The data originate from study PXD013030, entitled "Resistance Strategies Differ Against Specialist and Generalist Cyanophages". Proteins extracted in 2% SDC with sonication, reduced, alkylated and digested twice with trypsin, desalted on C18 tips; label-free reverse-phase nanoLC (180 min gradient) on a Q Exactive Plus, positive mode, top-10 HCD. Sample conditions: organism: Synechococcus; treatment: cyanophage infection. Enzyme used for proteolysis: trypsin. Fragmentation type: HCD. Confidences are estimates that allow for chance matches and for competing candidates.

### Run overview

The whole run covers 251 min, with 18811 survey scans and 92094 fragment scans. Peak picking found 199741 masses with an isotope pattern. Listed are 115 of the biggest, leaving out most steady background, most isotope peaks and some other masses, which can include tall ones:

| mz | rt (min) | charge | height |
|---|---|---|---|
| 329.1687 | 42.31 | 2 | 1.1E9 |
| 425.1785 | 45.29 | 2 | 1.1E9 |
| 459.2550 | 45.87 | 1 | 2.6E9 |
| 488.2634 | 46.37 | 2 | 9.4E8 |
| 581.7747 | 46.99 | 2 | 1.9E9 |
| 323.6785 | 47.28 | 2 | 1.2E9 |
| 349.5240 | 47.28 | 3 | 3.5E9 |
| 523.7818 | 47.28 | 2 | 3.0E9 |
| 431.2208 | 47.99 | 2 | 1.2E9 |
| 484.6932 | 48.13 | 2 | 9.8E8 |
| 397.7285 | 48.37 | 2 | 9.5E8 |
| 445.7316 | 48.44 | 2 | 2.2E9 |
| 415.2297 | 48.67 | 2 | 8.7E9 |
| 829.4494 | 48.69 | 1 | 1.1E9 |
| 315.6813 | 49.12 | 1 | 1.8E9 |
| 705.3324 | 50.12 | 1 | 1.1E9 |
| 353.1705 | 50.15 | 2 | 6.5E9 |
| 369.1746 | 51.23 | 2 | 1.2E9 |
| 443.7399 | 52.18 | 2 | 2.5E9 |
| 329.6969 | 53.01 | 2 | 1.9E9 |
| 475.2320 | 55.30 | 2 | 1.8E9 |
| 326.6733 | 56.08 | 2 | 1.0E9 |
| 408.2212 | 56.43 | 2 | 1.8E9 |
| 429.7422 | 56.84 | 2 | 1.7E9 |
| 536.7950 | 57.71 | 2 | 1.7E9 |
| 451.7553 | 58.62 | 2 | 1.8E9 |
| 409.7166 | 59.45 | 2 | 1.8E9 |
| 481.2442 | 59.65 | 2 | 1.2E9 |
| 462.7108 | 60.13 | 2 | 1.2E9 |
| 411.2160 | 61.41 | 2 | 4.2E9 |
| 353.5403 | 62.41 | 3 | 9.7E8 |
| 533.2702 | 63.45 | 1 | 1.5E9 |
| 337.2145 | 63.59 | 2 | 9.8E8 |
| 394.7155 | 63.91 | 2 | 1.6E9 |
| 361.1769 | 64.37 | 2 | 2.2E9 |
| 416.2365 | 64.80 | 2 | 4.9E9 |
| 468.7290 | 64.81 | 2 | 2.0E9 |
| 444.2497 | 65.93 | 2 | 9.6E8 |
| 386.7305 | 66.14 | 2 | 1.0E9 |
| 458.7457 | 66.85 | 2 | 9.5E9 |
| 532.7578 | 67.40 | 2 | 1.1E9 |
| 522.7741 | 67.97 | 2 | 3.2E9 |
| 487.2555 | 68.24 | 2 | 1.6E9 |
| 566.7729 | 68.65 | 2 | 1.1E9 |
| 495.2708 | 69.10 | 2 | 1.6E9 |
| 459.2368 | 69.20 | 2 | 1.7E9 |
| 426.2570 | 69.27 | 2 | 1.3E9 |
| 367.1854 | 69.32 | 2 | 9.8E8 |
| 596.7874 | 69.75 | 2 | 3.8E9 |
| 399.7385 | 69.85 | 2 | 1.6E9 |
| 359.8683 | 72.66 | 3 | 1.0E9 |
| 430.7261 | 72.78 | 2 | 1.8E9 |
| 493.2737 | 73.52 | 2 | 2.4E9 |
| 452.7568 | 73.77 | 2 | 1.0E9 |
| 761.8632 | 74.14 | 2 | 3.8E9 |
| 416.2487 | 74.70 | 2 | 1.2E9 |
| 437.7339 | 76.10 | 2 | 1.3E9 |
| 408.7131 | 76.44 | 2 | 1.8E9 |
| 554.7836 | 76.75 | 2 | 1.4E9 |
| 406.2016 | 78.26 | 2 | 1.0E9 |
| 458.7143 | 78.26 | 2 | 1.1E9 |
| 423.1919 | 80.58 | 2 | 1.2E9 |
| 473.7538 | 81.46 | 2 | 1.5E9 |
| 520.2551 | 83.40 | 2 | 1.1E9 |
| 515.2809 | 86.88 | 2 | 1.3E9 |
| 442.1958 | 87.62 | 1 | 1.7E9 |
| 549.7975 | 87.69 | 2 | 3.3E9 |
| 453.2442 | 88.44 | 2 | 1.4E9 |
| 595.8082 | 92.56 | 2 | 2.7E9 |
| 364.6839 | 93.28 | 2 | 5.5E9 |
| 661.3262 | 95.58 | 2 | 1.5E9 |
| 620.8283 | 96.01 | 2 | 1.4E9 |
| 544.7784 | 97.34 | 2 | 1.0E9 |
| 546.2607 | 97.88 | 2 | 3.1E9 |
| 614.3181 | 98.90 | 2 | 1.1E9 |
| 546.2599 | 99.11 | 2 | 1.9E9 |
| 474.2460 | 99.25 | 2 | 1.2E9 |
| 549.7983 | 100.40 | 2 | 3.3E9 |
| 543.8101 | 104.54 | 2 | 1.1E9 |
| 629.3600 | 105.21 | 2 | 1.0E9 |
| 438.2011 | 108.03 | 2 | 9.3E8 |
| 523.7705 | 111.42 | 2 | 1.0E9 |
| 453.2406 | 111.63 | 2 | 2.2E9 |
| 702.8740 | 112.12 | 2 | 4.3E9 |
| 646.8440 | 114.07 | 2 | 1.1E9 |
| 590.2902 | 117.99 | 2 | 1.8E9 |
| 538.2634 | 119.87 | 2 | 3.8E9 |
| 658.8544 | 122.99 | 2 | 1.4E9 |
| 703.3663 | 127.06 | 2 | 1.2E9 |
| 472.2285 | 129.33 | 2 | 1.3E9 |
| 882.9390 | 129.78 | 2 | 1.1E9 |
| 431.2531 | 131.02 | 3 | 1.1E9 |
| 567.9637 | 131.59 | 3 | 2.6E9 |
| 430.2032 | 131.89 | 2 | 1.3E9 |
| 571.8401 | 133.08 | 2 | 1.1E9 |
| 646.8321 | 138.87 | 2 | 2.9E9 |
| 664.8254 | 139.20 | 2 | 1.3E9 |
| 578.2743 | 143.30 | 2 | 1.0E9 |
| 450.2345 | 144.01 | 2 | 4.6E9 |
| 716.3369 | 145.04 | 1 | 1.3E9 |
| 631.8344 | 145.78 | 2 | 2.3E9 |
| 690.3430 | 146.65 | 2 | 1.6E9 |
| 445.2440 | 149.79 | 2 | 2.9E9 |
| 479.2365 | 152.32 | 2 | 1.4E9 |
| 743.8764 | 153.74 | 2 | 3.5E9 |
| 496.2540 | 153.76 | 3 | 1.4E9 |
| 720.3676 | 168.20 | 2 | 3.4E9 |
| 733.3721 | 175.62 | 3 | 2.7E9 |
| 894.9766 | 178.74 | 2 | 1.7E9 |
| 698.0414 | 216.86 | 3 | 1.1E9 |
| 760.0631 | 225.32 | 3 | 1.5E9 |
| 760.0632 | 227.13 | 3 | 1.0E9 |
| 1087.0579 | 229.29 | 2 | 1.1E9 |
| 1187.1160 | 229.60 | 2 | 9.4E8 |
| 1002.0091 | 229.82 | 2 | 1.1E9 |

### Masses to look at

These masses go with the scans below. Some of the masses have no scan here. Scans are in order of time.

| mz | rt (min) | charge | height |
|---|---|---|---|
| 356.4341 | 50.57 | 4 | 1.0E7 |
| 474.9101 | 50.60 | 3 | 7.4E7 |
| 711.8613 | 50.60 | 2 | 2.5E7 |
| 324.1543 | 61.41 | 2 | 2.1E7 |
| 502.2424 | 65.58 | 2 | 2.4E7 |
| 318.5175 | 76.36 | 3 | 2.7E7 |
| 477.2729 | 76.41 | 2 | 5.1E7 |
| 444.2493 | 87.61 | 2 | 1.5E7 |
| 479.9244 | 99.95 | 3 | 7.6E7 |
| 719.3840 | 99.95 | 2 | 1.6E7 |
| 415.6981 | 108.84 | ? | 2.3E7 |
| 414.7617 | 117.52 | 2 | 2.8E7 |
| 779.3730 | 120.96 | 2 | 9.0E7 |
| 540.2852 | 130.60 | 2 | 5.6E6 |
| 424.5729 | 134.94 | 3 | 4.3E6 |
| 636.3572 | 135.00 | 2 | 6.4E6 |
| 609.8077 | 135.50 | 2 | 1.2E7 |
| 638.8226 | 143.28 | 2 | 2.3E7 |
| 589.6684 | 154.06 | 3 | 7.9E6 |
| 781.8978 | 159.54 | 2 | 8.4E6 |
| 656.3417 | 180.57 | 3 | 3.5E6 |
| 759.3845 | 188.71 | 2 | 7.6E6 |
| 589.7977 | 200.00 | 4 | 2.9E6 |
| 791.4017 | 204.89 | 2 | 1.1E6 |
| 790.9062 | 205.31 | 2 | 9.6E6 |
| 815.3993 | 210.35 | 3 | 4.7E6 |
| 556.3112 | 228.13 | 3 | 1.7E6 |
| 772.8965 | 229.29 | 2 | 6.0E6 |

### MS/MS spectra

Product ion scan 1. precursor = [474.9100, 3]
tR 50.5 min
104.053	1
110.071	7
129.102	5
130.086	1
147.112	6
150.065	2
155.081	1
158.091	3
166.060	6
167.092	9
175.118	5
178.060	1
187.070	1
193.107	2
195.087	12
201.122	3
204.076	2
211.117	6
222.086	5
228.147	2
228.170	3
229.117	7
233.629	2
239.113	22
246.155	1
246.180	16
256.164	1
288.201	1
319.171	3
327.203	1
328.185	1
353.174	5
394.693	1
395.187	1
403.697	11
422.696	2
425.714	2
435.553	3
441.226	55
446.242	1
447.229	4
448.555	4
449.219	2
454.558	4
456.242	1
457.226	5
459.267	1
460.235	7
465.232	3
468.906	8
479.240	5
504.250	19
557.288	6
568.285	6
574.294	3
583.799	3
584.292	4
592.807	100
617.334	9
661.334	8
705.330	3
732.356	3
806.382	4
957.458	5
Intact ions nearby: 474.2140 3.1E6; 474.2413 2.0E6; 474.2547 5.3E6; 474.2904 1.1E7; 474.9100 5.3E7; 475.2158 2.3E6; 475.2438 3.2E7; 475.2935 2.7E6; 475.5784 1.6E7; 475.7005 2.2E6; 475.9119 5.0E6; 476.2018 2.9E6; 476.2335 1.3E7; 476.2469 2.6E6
Possible identities:
1) THARPQDIGQSGR (99%)
Peak annotations: 110.071 is Imm-H, 158.091 is y1-NH3, 175.118 is y1, 201.122 is internal DI-CO, 211.117 is a2, 229.117 is internal DI, 233.629 is b4²⁺, 239.113 is b2, 319.171 is y3, 394.693 is b7-H2O²⁺, 395.187 is b7-NH3²⁺, 403.697 is b7²⁺, 441.226 is y12³⁺, 447.229 is y4, 449.219 is b4-NH3, 460.235 is b8²⁺, 468.906 is precursor-H2O³⁺, 479.240 is y9²⁺, 504.250 is y5, 557.288 is y10²⁺, 583.799 is y11-H2O²⁺, 584.292 is y11-NH3²⁺, 592.807 is y11²⁺, 617.334 is y6, 661.334 is y12²⁺, 732.356 is y7, 806.382 is b7

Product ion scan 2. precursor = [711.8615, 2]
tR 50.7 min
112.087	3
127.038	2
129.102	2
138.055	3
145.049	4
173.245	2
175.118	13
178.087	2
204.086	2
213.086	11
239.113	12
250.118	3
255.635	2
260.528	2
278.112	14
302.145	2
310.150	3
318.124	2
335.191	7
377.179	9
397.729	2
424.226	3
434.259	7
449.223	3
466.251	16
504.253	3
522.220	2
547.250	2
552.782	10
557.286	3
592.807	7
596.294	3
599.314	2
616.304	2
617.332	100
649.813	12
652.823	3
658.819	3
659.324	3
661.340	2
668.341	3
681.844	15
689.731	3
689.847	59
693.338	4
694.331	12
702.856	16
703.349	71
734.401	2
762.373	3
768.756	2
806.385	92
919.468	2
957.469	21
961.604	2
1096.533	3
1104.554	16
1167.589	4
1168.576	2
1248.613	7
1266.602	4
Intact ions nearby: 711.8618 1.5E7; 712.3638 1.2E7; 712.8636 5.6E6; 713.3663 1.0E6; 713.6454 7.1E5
Same neutral mass as scan 1, at another charge and at about the same time. Shared peaks include that scan's b2, b7, y1, y5, y6, y10²⁺, y11²⁺ and y12²⁺.
Possible identities:
1) THARPQDIGQSGR (99%)
Peak annotations: 112.087 is Imm-R-NH3, 175.118 is y1, 239.113 is b2, 302.145 is y3-NH3, 310.150 is b3, 449.223 is b4-NH3, 466.251 is b4, 504.253 is y5, 552.782 is b10²⁺, 557.286 is y10²⁺, 592.807 is y11²⁺, 596.294 is b11²⁺, 599.314 is y6-H2O, 617.332 is y6, 652.823 is y12-NH3²⁺, 661.340 is y12²⁺, 702.856 is precursor-H2O²⁺, 703.349 is precursor-NH3²⁺, 806.385 is b7, 919.468 is b8, 957.469 is y9, 1096.533 is y10-NH3, 1104.554 is b10, 1167.589 is y11-NH3, 1248.613 is b12

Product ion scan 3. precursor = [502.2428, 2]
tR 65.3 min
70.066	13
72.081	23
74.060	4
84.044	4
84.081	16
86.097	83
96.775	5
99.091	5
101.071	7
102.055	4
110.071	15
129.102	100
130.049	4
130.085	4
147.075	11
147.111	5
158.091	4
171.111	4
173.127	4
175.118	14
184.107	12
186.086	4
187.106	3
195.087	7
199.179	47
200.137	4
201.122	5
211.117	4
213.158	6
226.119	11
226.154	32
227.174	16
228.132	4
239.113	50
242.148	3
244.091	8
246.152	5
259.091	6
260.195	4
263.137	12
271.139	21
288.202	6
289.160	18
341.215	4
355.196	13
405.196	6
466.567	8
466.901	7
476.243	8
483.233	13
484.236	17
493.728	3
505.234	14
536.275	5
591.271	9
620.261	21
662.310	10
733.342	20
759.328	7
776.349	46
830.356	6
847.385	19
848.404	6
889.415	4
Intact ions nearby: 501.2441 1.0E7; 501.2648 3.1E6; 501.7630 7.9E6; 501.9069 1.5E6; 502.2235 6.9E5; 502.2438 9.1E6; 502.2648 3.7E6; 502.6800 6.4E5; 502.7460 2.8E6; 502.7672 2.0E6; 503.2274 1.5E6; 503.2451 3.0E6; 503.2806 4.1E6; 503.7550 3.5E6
Possible identities:
1) [Carbamidomethyl]-VNIDTDNR (90%)
Peak annotations: 72.081 is Imm-V, 74.060 is Imm-T, 86.097 is Imm-L/I, 129.102 is a1, 158.091 is y1-NH3, 175.118 is y1, 271.139 is b2, 289.160 is y2, 493.728 is precursor-NH3²⁺, 505.234 is y4, 620.261 is y5, 733.342 is y6, 830.356 is y7-NH3, 847.385 is y7

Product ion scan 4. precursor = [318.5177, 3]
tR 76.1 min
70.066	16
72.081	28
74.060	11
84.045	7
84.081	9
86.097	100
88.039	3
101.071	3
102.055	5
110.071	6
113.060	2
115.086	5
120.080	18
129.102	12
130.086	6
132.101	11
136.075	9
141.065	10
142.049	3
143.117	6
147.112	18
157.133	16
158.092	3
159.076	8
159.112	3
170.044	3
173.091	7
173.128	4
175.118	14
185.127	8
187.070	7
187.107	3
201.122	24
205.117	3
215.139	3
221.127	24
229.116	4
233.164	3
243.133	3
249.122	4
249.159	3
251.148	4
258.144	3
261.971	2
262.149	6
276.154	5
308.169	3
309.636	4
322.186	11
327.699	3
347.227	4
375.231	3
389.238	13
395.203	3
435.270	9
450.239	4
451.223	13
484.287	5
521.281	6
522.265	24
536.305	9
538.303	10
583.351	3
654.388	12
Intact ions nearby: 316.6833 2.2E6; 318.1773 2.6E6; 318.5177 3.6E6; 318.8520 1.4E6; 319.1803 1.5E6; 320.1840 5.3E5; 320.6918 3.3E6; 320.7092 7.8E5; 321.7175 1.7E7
Possible identities:
1) ADIAVHSLK (99%)
Peak annotations: 72.081 is Imm-V, 74.060 is y1²⁺, 84.081 is Imm-K-NH3, 86.097 is Imm-L/I, 88.039 is Imm-D, 110.071 is Imm-H, 129.102 is y1-H2O, 130.086 is y1-NH3, 147.112 is y1, 159.076 is a2, 187.070 is b2, 308.169 is internal AVH, 327.699 is y6²⁺, 347.227 is y3, 375.231 is y7-H2O²⁺, 395.203 is internal AVHS, 484.287 is y4, 583.351 is y5, 654.388 is y6

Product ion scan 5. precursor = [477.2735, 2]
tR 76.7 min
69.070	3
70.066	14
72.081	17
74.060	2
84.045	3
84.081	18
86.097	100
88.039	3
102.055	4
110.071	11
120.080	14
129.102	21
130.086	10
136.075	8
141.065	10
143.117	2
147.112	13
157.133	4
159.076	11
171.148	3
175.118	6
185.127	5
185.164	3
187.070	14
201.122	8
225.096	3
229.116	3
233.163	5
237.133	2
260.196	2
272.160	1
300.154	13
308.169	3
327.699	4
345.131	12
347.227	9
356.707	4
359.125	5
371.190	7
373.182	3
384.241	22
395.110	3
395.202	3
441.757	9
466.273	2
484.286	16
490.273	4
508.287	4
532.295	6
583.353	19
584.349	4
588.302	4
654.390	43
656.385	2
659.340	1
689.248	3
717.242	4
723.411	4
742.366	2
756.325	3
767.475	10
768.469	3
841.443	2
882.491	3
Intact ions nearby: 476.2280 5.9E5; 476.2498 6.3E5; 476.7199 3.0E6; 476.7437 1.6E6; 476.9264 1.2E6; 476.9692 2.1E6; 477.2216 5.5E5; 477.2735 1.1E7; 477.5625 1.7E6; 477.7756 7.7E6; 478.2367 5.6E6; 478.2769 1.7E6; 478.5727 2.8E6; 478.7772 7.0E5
The same neutral mass as scan 4, at another charge. The peaks in common include that scan's b2, y1, y3, y4, y5, y6 and y6²⁺.
Possible identities:
1) ADIAVHSLK (99%)
Peak annotations: 72.081 is Imm-V, 84.081 is Imm-K-NH3, 86.097 is Imm-L/I, 88.039 is Imm-D, 110.071 is Imm-H, 129.102 is y1-H2O, 130.086 is y1-NH3, 147.112 is y1, 157.133 is internal IA-CO, 159.076 is a2, 185.127 is internal IA, 187.070 is b2, 201.122 is internal SL, 225.096 is internal HS, 229.116 is internal DI, 237.133 is internal VH, 260.196 is y2, 272.160 is a3, 300.154 is b3, 308.169 is internal AVH, 327.699 is y6²⁺, 347.227 is y3, 371.190 is b4, 384.241 is y7²⁺, 395.202 is internal AVHS, 441.757 is y8²⁺, 466.273 is y4-H2O, 484.286 is y4, 583.353 is y5, 654.390 is y6, 767.475 is y7

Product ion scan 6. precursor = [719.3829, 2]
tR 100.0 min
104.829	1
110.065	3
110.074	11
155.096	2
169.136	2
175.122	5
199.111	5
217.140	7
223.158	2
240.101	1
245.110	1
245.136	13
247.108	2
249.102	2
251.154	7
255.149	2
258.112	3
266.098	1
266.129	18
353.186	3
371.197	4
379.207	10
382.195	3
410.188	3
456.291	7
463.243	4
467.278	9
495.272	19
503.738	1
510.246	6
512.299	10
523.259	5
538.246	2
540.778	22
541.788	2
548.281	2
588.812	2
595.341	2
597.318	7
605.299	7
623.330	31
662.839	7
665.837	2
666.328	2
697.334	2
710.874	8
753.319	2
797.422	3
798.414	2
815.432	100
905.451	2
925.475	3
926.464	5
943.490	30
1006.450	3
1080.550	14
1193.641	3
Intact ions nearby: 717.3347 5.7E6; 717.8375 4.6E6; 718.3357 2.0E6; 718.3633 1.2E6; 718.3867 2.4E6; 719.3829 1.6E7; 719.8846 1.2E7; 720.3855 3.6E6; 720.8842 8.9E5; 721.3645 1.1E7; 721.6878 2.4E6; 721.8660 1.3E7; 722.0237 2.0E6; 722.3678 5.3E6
Possible identities:
1) IMIHQPLGGTSQR (99%)
Peak annotations: 379.207 is internal IHQ, 463.243 is y9-H2O²⁺, 467.278 is a4, 495.272 is b4, 510.246 is internal MIHQ, 540.778 is y10²⁺, 548.281 is y5, 588.812 is y11-NH3²⁺, 597.318 is y11²⁺, 605.299 is y6, 623.330 is b5, 662.839 is y12²⁺, 710.874 is precursor-NH3²⁺, 797.422 is y8-H2O, 798.414 is y8-NH3, 815.432 is y8, 925.475 is y9-H2O, 926.464 is y9-NH3, 943.490 is y9, 1080.550 is y10, 1193.641 is y11

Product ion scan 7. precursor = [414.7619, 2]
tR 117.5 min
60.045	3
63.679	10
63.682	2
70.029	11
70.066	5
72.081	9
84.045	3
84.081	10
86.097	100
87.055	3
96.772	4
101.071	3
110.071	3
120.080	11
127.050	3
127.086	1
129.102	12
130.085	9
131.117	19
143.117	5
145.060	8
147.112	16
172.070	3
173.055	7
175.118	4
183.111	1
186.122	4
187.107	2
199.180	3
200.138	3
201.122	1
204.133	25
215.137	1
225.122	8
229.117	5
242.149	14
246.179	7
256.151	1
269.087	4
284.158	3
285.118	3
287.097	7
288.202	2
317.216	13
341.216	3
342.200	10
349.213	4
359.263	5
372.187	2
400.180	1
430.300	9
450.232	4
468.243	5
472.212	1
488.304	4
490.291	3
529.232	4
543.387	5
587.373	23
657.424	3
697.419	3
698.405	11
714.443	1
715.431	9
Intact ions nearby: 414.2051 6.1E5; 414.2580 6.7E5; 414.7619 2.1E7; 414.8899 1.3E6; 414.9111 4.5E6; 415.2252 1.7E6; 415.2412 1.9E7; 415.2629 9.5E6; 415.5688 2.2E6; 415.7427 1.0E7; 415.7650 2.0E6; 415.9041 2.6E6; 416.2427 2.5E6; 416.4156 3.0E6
Possible identities:
1) LQVELVK (99%)
Peak annotations: 72.081 is Imm-V, 84.045 is Imm-E-H2O, 84.081 is Imm-K-NH3, 86.097 is Imm-L/I, 101.071 is Imm-Q, 129.102 is y1-H2O, 130.085 is y1-NH3, 147.112 is y1, 201.122 is internal VE-CO, 225.122 is b2-NH3, 229.117 is internal VE, 242.149 is b2, 246.179 is y2, 341.216 is b3, 342.200 is internal VEL, 349.213 is y6-H2O²⁺, 359.263 is y3, 488.304 is y4, 587.373 is y5, 697.419 is y6-H2O, 698.405 is y6-NH3, 715.431 is y6

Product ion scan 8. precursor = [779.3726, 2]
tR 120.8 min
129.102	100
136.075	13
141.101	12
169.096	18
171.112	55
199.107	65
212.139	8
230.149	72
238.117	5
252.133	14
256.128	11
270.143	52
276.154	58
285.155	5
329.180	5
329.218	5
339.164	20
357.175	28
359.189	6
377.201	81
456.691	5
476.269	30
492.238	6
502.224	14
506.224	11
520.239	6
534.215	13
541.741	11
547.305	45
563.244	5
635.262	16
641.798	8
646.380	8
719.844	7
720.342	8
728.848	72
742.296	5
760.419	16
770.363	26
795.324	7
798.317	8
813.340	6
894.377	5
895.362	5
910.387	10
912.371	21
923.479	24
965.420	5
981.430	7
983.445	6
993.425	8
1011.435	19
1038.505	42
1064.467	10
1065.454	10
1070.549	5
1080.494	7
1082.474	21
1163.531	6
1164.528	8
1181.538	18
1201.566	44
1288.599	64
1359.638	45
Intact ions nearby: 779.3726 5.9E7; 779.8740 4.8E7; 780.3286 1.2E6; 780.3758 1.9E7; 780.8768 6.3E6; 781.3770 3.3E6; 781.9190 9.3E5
Possible identities:
1) TPASYDYNVAVTKE (99%)
Peak annotations: 136.075 is Imm-Y, 141.101 is internal PA-CO, 169.096 is internal PA, 171.112 is a2, 199.107 is b2, 212.139 is internal TK-H2O, 230.149 is internal TK, 238.117 is internal PAS-H2O, 252.133 is b3-H2O, 256.128 is internal PAS, 270.143 is b3, 276.154 is y2, 285.155 is internal NVA, 329.180 is a4, 329.218 is internal VTK, 339.164 is b4-H2O, 357.175 is b4, 359.189 is y3-H2O, 377.201 is y3, 476.269 is y4, 502.224 is b5-H2O, 520.239 is b5, 534.215 is internal PASYD, 547.305 is y5, 635.262 is b6, 646.380 is y6, 719.844 is y13-H2O²⁺, 720.342 is y13-NH3²⁺, 728.848 is y13²⁺, 760.419 is y7, 770.363 is precursor-H2O²⁺, 912.371 is b8, 923.479 is y8, 983.445 is a9, 993.425 is b9-H2O, 1011.435 is b9, 1038.505 is y9, 1064.467 is b10-H2O, 1065.454 is b10-NH3, 1082.474 is b10, 1163.531 is b11-H2O, 1164.528 is b11-H2O 13C, 1181.538 is b11, 1201.566 is y10, 1288.599 is y11, 1359.638 is y12

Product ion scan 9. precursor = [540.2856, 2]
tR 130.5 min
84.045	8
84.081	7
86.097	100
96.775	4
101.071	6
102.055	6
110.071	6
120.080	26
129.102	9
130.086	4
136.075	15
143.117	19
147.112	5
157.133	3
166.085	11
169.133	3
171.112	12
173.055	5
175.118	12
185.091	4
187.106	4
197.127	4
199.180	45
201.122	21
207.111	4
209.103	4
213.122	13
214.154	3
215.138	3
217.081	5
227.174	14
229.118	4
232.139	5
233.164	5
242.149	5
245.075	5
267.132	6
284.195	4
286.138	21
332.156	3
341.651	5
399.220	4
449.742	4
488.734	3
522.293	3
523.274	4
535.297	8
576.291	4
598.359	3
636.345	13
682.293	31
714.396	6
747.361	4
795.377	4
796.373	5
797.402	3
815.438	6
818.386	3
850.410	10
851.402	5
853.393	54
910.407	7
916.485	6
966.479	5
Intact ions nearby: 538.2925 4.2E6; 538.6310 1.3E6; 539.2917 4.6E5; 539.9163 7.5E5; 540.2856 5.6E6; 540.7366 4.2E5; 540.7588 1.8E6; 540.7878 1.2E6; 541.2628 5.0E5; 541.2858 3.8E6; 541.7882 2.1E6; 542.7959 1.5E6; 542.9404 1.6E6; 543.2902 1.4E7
Possible identities:
1) LLGC[Carbamidomethyl]TGFVGR (99%)
Peak annotations: 86.097 is Imm-L/I, 120.080 is Imm-F, 143.117 is internal LG-CO, 171.112 is internal LG, 175.118 is y1, 199.180 is a2, 227.174 is b2, 232.139 is y2, 284.195 is b3, 535.297 is y5, 636.345 is y6, 796.373 is y7, 853.393 is y8, 966.479 is y9

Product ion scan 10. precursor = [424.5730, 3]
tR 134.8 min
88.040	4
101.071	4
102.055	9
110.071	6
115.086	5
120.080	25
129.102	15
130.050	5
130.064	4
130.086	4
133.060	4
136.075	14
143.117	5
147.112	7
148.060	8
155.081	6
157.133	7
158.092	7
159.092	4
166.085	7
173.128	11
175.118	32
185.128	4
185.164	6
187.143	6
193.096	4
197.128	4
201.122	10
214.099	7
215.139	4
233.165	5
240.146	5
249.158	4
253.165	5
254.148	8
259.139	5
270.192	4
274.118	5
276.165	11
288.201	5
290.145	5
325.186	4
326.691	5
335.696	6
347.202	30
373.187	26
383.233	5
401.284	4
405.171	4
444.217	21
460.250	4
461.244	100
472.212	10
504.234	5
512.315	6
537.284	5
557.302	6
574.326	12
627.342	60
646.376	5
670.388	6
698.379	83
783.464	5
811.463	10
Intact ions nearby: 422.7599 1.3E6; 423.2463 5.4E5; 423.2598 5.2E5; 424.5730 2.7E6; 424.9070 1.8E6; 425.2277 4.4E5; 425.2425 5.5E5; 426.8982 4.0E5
Possible identities:
1) LRIEDALNATR (99%)
Peak annotations: 88.040 is Imm-D, 102.055 is Imm-E, 157.133 is internal AL-CO, 158.092 is y1-NH3, 175.118 is y1, 185.128 is internal AL, 253.165 is b2-NH3, 259.139 is y2-NH3, 270.192 is b2, 276.165 is y2, 347.202 is y3, 444.217 is y4-NH3, 461.244 is y4, 512.315 is b4, 557.302 is y5-NH3, 574.326 is y5, 627.342 is b5, 670.388 is a6, 698.379 is b6, 783.464 is a7, 811.463 is b7

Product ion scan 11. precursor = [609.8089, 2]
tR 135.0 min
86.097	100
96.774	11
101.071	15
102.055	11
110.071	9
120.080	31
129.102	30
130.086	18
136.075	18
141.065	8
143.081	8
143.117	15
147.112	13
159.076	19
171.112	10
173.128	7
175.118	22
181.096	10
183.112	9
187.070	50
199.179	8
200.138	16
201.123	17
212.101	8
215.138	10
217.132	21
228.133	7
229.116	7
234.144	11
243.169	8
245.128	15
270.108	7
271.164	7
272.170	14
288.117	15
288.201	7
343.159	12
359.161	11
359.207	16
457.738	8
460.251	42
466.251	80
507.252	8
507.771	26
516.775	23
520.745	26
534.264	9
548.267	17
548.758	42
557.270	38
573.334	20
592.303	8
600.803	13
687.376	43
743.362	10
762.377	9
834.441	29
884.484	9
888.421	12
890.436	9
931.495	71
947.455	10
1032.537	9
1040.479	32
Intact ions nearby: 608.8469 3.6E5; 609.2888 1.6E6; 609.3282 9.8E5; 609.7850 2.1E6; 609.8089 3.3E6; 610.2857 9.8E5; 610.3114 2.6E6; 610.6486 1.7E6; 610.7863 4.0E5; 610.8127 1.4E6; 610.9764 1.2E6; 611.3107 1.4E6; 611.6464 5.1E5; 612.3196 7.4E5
Possible identities:
1) GETPFNLTSPR (99%)
Peak annotations: 86.097 is Imm-L/I, 102.055 is Imm-E, 120.080 is Imm-F, 159.076 is a2, 175.118 is y1, 187.070 is b2, 200.138 is internal NL-CO, 215.138 is internal LT, 217.132 is internal PF-CO, 228.133 is internal NL, 245.128 is internal PF, 270.108 is b3-H2O, 272.170 is y2, 288.117 is b3, 359.207 is y3, 457.738 is y8-NH3²⁺, 460.251 is y4, 466.251 is y8²⁺, 507.771 is y9-H2O²⁺, 516.775 is y9²⁺, 573.334 is y5, 600.803 is precursor-H2O²⁺, 687.376 is y6, 834.441 is y7, 931.495 is y8, 1032.537 is y9

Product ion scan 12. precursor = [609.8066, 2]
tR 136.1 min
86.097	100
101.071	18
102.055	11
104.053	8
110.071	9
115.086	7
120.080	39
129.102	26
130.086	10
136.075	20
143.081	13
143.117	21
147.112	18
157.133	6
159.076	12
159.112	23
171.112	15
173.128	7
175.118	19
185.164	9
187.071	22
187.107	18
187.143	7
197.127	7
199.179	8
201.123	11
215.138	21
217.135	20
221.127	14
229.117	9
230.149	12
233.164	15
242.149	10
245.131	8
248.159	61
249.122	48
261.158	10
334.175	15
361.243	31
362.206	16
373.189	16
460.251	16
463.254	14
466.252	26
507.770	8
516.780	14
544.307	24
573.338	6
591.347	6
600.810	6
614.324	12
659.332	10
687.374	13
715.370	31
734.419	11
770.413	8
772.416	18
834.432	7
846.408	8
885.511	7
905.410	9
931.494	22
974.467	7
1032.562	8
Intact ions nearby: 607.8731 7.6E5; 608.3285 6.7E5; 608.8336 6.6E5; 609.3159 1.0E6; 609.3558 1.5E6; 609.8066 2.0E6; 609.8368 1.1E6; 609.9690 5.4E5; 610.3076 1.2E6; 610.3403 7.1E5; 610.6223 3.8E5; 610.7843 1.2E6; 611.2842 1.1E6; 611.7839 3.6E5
The same precursor as scan 11. Shared peaks include that scan's y1, y4, y5, y6, y7, y8, y8²⁺ and y9²⁺.
Possible identities:
1) GETPFNLTSPR (99%)
Peak annotations: 86.097 is Imm-L/I, 102.055 is Imm-E, 120.080 is Imm-F, 159.076 is a2, 175.118 is y1, 187.071 is b2, 460.251 is y4, 466.252 is y8²⁺, 507.770 is y9-H2O²⁺, 516.780 is y9²⁺, 573.338 is y5, 600.810 is precursor-H2O²⁺, 687.374 is y6, 834.432 is y7, 931.494 is y8

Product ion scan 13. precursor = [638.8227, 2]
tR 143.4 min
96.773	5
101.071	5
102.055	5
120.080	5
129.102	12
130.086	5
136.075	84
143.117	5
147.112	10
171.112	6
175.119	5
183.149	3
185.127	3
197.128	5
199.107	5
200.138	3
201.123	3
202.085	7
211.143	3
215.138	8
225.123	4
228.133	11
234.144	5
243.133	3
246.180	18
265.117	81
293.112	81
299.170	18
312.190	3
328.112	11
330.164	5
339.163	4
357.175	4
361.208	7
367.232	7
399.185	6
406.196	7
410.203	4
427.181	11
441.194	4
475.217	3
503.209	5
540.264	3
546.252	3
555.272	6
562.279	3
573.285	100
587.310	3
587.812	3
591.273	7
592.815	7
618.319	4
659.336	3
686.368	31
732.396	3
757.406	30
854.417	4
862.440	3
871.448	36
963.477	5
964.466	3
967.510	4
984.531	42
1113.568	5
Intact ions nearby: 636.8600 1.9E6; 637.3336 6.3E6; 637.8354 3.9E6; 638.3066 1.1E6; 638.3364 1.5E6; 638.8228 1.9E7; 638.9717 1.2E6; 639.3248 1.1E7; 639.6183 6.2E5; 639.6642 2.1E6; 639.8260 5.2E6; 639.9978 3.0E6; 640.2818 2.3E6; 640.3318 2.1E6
Possible identities: unassigned

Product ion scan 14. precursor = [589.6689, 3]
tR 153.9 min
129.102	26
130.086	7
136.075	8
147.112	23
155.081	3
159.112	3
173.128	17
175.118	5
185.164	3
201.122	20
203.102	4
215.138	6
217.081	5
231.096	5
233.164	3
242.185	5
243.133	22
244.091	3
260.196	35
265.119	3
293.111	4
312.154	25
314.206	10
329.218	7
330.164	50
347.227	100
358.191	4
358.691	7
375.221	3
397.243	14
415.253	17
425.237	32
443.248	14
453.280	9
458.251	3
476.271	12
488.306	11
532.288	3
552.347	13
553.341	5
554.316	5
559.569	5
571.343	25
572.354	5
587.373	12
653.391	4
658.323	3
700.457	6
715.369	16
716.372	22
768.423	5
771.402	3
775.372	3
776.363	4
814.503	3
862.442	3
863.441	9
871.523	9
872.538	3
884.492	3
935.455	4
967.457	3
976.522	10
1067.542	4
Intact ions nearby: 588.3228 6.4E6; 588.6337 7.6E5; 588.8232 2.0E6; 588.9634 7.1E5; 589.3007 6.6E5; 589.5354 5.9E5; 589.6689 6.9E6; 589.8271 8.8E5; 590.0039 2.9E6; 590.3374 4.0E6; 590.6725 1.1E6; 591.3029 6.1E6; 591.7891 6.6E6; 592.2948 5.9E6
Possible identities: unassigned

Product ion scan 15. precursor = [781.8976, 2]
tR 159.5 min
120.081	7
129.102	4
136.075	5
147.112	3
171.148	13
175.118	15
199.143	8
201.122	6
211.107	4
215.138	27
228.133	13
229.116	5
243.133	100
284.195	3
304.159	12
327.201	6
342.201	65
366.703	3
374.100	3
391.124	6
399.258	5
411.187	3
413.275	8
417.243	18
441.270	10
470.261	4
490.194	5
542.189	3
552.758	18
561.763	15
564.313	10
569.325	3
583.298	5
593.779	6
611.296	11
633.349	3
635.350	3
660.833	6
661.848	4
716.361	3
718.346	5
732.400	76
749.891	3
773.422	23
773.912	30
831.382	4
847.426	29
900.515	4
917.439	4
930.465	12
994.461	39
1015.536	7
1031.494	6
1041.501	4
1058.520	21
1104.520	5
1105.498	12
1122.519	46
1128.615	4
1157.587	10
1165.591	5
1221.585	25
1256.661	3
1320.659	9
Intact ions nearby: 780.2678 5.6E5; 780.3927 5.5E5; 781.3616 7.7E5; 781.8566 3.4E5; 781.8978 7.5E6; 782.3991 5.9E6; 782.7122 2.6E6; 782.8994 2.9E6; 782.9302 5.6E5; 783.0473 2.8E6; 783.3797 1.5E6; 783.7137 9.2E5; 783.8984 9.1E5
Possible identities:
1) LQ[Deamidated]VVQM[Oxidation]DPAFLER (99%)
Peak annotations: 120.081 is Imm-F, 171.148 is internal VV-CO, 175.118 is y1, 199.143 is internal VV, 201.122 is internal Q[Deamidated]V-CO, 215.138 is a2, 228.133 is internal VQ, 229.116 is internal Q[Deamidated]V, 243.133 is b2, 304.159 is y2, 327.201 is internal VVQ, 342.201 is b3, 366.703 is y6²⁺, 391.124 is internal QM[Oxidation]D, 413.275 is a4, 417.243 is y3, 441.270 is b4, 490.194 is internal VQM[Oxidation]D, 552.758 is y9-H2O²⁺, 561.763 is y9²⁺, 564.313 is y4, 569.325 is b5, 611.296 is y10²⁺, 635.350 is y5, 660.833 is y11²⁺, 716.361 is b6, 732.400 is y6, 749.891 is precursor-CH4SO²⁺, 831.382 is b7, 847.426 is y7, 930.465 is y8-CH4SO, 994.461 is y8, 1058.520 is y9-CH4SO, 1105.498 is y9-NH3, 1122.519 is y9, 1157.587 is y10-CH4SO, 1221.585 is y10, 1256.661 is y11-CH4SO, 1320.659 is y11

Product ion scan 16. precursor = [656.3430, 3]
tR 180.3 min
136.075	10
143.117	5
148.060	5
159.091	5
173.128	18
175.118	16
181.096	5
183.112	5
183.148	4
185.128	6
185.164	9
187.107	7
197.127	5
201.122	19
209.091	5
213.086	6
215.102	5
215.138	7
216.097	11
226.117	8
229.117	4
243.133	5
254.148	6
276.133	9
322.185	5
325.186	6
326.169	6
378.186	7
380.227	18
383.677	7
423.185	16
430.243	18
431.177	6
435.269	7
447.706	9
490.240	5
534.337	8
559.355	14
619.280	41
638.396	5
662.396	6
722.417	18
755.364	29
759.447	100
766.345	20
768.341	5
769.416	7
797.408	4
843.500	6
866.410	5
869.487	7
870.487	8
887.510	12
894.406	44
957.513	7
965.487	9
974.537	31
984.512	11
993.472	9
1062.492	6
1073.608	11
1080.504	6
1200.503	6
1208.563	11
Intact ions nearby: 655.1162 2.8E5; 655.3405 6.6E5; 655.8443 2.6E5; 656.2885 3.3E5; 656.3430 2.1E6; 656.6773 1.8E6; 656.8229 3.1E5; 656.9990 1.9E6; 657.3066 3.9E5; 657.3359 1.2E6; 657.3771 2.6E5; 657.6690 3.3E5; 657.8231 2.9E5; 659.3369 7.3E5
Possible identities:
1) REGFEFQVSQPQVIFR (99%)
Peak annotations: 175.118 is y1, 187.107 is internal VS, 216.097 is internal SQ, 226.117 is internal QP, 276.133 is internal FQ, 322.185 is y2, 325.186 is internal PQV, 380.227 is y6²⁺, 383.677 is b6²⁺, 435.269 is y3, 447.706 is b7²⁺, 490.240 is b4, 534.337 is y4, 619.280 is b5, 662.396 is y5, 759.447 is y6, 766.345 is b6, 866.410 is a7, 887.510 is y7, 894.406 is b7, 957.513 is y8-NH3, 974.537 is y8, 993.472 is b8, 1062.492 is b9-H2O, 1073.608 is y9, 1080.504 is b9, 1208.563 is b10

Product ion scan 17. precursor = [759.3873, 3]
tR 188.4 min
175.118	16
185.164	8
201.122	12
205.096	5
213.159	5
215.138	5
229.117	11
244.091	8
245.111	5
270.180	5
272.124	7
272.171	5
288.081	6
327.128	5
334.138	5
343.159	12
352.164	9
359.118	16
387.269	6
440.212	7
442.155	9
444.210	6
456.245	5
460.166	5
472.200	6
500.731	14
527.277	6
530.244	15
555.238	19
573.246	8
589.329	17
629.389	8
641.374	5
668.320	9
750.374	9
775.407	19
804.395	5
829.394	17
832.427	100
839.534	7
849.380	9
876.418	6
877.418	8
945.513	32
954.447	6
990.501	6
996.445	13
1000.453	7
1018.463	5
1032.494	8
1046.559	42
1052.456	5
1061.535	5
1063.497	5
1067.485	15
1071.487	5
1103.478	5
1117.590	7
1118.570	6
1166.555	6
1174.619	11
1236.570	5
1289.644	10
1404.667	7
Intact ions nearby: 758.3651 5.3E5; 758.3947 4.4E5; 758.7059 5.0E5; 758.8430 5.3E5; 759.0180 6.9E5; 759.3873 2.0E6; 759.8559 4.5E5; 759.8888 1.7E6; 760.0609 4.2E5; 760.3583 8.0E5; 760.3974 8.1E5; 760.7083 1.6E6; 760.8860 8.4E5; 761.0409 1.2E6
Possible identities:
1) DAVDAARNLTQGLAVTFDHMK as its M+3 isotope (65%)
Peak annotations: 444.210 is a5, 472.200 is b5, 530.244 is y4, 877.418 is y7, 1061.535 is y9, 1118.570 is y10

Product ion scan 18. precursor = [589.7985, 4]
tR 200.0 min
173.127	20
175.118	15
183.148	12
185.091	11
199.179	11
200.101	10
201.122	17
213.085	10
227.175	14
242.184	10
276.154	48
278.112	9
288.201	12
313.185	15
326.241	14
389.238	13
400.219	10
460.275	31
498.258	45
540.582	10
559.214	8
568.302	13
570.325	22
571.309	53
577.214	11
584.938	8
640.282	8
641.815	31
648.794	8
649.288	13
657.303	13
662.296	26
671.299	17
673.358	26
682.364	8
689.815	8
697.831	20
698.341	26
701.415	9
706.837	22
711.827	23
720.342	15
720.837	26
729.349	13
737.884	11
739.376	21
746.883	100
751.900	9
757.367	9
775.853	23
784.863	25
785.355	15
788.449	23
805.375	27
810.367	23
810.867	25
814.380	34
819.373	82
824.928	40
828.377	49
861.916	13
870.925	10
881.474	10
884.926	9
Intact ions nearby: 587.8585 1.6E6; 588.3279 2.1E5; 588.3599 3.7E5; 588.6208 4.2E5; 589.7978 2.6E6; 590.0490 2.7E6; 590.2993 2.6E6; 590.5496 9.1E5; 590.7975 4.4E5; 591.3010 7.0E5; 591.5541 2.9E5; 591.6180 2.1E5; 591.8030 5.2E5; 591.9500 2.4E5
Possible identities: unknown

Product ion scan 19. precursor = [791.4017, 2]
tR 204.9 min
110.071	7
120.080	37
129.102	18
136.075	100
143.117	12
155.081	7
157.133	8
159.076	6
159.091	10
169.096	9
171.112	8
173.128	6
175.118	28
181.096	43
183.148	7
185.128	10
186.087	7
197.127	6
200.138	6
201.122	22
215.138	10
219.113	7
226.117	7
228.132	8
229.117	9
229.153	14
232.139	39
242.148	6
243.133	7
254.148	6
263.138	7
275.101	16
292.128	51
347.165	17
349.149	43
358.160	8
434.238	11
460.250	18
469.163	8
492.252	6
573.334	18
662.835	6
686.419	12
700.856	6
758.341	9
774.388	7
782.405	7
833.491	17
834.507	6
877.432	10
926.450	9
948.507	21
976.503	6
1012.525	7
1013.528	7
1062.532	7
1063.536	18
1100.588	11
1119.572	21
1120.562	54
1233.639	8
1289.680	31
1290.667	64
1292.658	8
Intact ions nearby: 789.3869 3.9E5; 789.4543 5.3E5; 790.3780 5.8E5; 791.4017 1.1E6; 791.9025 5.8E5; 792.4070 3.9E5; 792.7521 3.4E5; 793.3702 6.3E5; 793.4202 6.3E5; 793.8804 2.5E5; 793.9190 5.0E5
Possible identities:
1) YQGLGN[Deamidated]DFLLLDGR (99%)
Peak annotations: 120.080 is Imm-F, 136.075 is Imm-Y, 143.117 is internal GL-CO, 171.112 is internal GL, 175.118 is y1, 186.087 is internal QG, 201.122 is internal LD-CO, 228.132 is internal GLG, 229.117 is internal LD, 232.139 is y2, 275.101 is b2-NH3, 292.128 is b2, 347.165 is y3, 349.149 is b3, 460.250 is y4, 573.334 is y5, 686.419 is y6, 700.856 is y13-H2O²⁺, 833.491 is y7, 948.507 is y8, 1063.536 is y9, 1120.562 is y10, 1233.639 is y11, 1290.667 is y12

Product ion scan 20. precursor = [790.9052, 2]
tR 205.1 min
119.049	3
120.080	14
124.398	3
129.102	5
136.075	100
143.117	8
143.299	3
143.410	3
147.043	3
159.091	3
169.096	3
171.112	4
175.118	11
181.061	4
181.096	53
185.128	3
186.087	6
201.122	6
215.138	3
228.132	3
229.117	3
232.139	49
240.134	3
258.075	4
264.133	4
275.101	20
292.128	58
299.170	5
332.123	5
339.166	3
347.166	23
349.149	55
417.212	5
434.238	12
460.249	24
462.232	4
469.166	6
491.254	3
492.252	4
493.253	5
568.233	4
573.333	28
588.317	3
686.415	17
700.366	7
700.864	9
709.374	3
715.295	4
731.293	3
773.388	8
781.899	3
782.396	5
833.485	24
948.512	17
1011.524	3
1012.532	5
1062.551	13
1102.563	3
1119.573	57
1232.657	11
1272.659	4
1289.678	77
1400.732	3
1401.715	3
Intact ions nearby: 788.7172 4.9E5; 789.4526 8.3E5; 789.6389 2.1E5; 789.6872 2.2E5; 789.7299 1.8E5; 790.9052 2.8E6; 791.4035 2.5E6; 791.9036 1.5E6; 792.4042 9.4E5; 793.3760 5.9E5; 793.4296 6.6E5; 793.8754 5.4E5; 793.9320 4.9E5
Against scan 19, the neutral mass is about 0.99 Da lighter. Recurring here: that scan's y1, y2, y3, y4, y5, y6, y7 and y8. Shifted by that mass: that scan's y9 to 1062.551, y10 to 1119.573, y11 to 1232.657, y12 to 1289.678.
Possible identities:
1) YQGLGNDFLLLDGR (99%)
Peak annotations: 120.080 is Imm-F, 136.075 is Imm-Y, 143.117 is internal GL-CO, 171.112 is internal GL, 175.118 is y1, 186.087 is internal QG, 201.122 is internal LD-CO, 228.132 is internal GLG, 229.117 is internal LD, 232.139 is y2, 264.133 is a2, 275.101 is b2-NH3, 292.128 is b2, 299.170 is internal QGL, 332.123 is b3-NH3, 347.166 is y3, 349.149 is b3, 434.238 is a4, 460.249 is y4, 462.232 is b4, 573.333 is y5, 686.415 is y6, 700.366 is y13-H2O²⁺, 700.864 is y13-NH3²⁺, 709.374 is y13²⁺, 731.293 is b7-NH3, 781.899 is precursor-H2O²⁺, 782.396 is precursor-NH3²⁺, 833.485 is y7, 948.512 is y8, 1062.551 is y9, 1119.573 is y10, 1232.657 is y11, 1272.659 is y12-NH3, 1289.678 is y12

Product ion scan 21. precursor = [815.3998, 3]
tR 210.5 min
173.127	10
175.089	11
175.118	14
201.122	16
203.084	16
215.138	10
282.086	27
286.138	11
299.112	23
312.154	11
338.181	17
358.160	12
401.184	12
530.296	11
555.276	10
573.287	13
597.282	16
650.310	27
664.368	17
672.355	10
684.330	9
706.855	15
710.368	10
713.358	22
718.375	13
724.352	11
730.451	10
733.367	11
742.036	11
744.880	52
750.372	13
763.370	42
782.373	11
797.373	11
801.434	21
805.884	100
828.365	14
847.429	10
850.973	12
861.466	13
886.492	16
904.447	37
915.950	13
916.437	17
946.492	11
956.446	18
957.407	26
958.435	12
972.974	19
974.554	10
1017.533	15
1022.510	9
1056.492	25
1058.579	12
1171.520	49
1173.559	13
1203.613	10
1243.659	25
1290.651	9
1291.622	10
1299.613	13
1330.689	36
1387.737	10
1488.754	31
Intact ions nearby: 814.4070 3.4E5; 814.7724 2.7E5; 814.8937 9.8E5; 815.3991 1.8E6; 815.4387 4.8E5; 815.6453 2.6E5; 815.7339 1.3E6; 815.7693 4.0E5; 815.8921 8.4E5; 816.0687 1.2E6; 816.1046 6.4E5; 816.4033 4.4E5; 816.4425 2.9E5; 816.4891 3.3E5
Possible identities:
1) VGPMIN[Deamidated]GDGLPTSWIGHISFTDK as its M+1 isotope (70%)
2) VGPMINGDGLPTSWIGHISFTDK as its M+2 isotope (20%)
Peak annotations (best match): 597.282 is y5, 710.368 is y6, 744.880 is y13²⁺, 847.429 is y7, 904.447 is y8, 915.950 is y17²⁺, 1017.533 is y9, 1203.613 is y10, 1290.651 is y11, 1488.754 is y13

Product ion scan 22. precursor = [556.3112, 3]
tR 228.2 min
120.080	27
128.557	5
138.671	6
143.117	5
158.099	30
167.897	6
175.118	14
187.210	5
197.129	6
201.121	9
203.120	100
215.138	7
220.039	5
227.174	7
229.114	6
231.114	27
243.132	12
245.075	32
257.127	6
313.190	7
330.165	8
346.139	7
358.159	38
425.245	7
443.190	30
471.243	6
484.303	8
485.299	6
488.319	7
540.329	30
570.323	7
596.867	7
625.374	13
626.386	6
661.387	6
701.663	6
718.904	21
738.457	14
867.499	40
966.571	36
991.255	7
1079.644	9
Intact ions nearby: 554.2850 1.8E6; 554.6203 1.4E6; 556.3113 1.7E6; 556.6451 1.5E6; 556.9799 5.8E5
Possible identities:
1) MVDELLVELHLLSR (99%)
Peak annotations: 175.118 is y1, 201.121 is internal LS, 203.120 is a2, 215.138 is internal EL-CO, 227.174 is internal LL, 229.114 is internal VE, 231.114 is b2, 243.132 is internal EL, 245.075 is internal DE, 313.190 is y5²⁺, 346.139 is b3, 358.159 is internal DEL, 425.245 is y7-H2O²⁺, 471.243 is internal DELL, 488.319 is y4, 540.329 is y9²⁺, 596.867 is y10²⁺, 625.374 is y5, 661.387 is y11²⁺, 718.904 is y12²⁺, 738.457 is y6, 867.499 is y7, 966.571 is y8, 1079.644 is y9

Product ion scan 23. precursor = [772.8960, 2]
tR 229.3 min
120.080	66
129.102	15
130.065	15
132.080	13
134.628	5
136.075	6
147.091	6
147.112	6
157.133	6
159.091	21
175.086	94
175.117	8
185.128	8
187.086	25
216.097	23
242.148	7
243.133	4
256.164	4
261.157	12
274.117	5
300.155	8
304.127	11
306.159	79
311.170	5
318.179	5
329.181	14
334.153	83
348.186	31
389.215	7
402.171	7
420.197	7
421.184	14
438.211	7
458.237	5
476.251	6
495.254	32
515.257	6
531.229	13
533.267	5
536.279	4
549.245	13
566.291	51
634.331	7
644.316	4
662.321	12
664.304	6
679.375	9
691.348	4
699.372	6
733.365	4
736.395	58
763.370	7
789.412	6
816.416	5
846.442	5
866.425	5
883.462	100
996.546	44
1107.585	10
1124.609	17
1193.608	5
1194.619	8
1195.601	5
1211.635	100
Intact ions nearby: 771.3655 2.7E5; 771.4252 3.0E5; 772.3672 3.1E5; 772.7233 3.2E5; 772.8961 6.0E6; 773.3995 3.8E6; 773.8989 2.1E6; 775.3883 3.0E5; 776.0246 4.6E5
Possible identities:
1) FWSQIFGIAFSNK (99%)
Peak annotations: 120.080 is Imm-F, 129.102 is y1-H2O, 147.112 is y1, 157.133 is internal IA-CO, 159.091 is Imm-W, 185.128 is internal IA, 216.097 is internal SQ, 242.148 is internal QI, 261.157 is y2, 274.117 is internal WS, 306.159 is a2, 311.170 is internal SQI-H2O, 318.179 is internal IFG, 329.181 is internal SQI, 334.153 is b2, 348.186 is y3, 389.215 is internal QIF, 421.184 is b3, 476.251 is internal SQIF, 495.254 is y4, 515.257 is internal WSQI, 531.229 is b4-H2O, 549.245 is b4, 566.291 is y5, 634.331 is a5, 644.316 is b5-H2O, 662.321 is b5, 679.375 is y6, 736.395 is y7, 883.462 is y8, 996.546 is y9, 1107.585 is y10-NH3, 1124.609 is y10, 1194.619 is y11-NH3, 1211.635 is y11

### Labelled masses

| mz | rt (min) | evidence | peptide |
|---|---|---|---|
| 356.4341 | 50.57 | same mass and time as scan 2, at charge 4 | THARPQDIGQSGR |
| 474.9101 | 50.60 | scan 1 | THARPQDIGQSGR |
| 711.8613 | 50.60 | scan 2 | THARPQDIGQSGR |
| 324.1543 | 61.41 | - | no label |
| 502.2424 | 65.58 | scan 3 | [Carbamidomethyl]-VNIDTDNR |
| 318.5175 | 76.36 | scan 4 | ADIAVHSLK |
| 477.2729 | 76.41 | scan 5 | ADIAVHSLK |
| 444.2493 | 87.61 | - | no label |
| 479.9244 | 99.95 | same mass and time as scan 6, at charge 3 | IMIHQPLGGTSQR |
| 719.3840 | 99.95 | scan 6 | IMIHQPLGGTSQR |
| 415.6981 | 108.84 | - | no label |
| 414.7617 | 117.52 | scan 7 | LQVELVK |
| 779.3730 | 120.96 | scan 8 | TPASYDYNVAVTKE |
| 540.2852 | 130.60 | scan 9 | LLGC[Carbamidomethyl]TGFVGR |
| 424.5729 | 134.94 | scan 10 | LRIEDALNATR |
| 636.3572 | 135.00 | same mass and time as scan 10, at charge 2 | LRIEDALNATR |
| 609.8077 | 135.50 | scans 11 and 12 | GETPFNLTSPR |
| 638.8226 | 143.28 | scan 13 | no label |
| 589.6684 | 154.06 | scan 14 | no label |
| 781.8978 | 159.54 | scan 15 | LQ[Deamidated]VVQM[Oxidation]DPAFLER |
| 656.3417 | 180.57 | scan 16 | REGFEFQVSQPQVIFR |
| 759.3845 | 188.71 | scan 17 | DAVDAARNLTQGLAVTFDHMK as its M+3 isotope (uncertain) |
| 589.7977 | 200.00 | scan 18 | no label |
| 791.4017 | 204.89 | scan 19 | YQGLGN[Deamidated]DFLLLDGR |
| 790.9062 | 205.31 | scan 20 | YQGLGNDFLLLDGR |
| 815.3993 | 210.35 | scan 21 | VGPMIN[Deamidated]GDGLPTSWIGHISFTDK as its M+1 isotope (uncertain) |
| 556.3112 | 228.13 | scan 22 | MVDELLVELHLLSR |
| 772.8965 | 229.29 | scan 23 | FWSQIFGIAFSNK |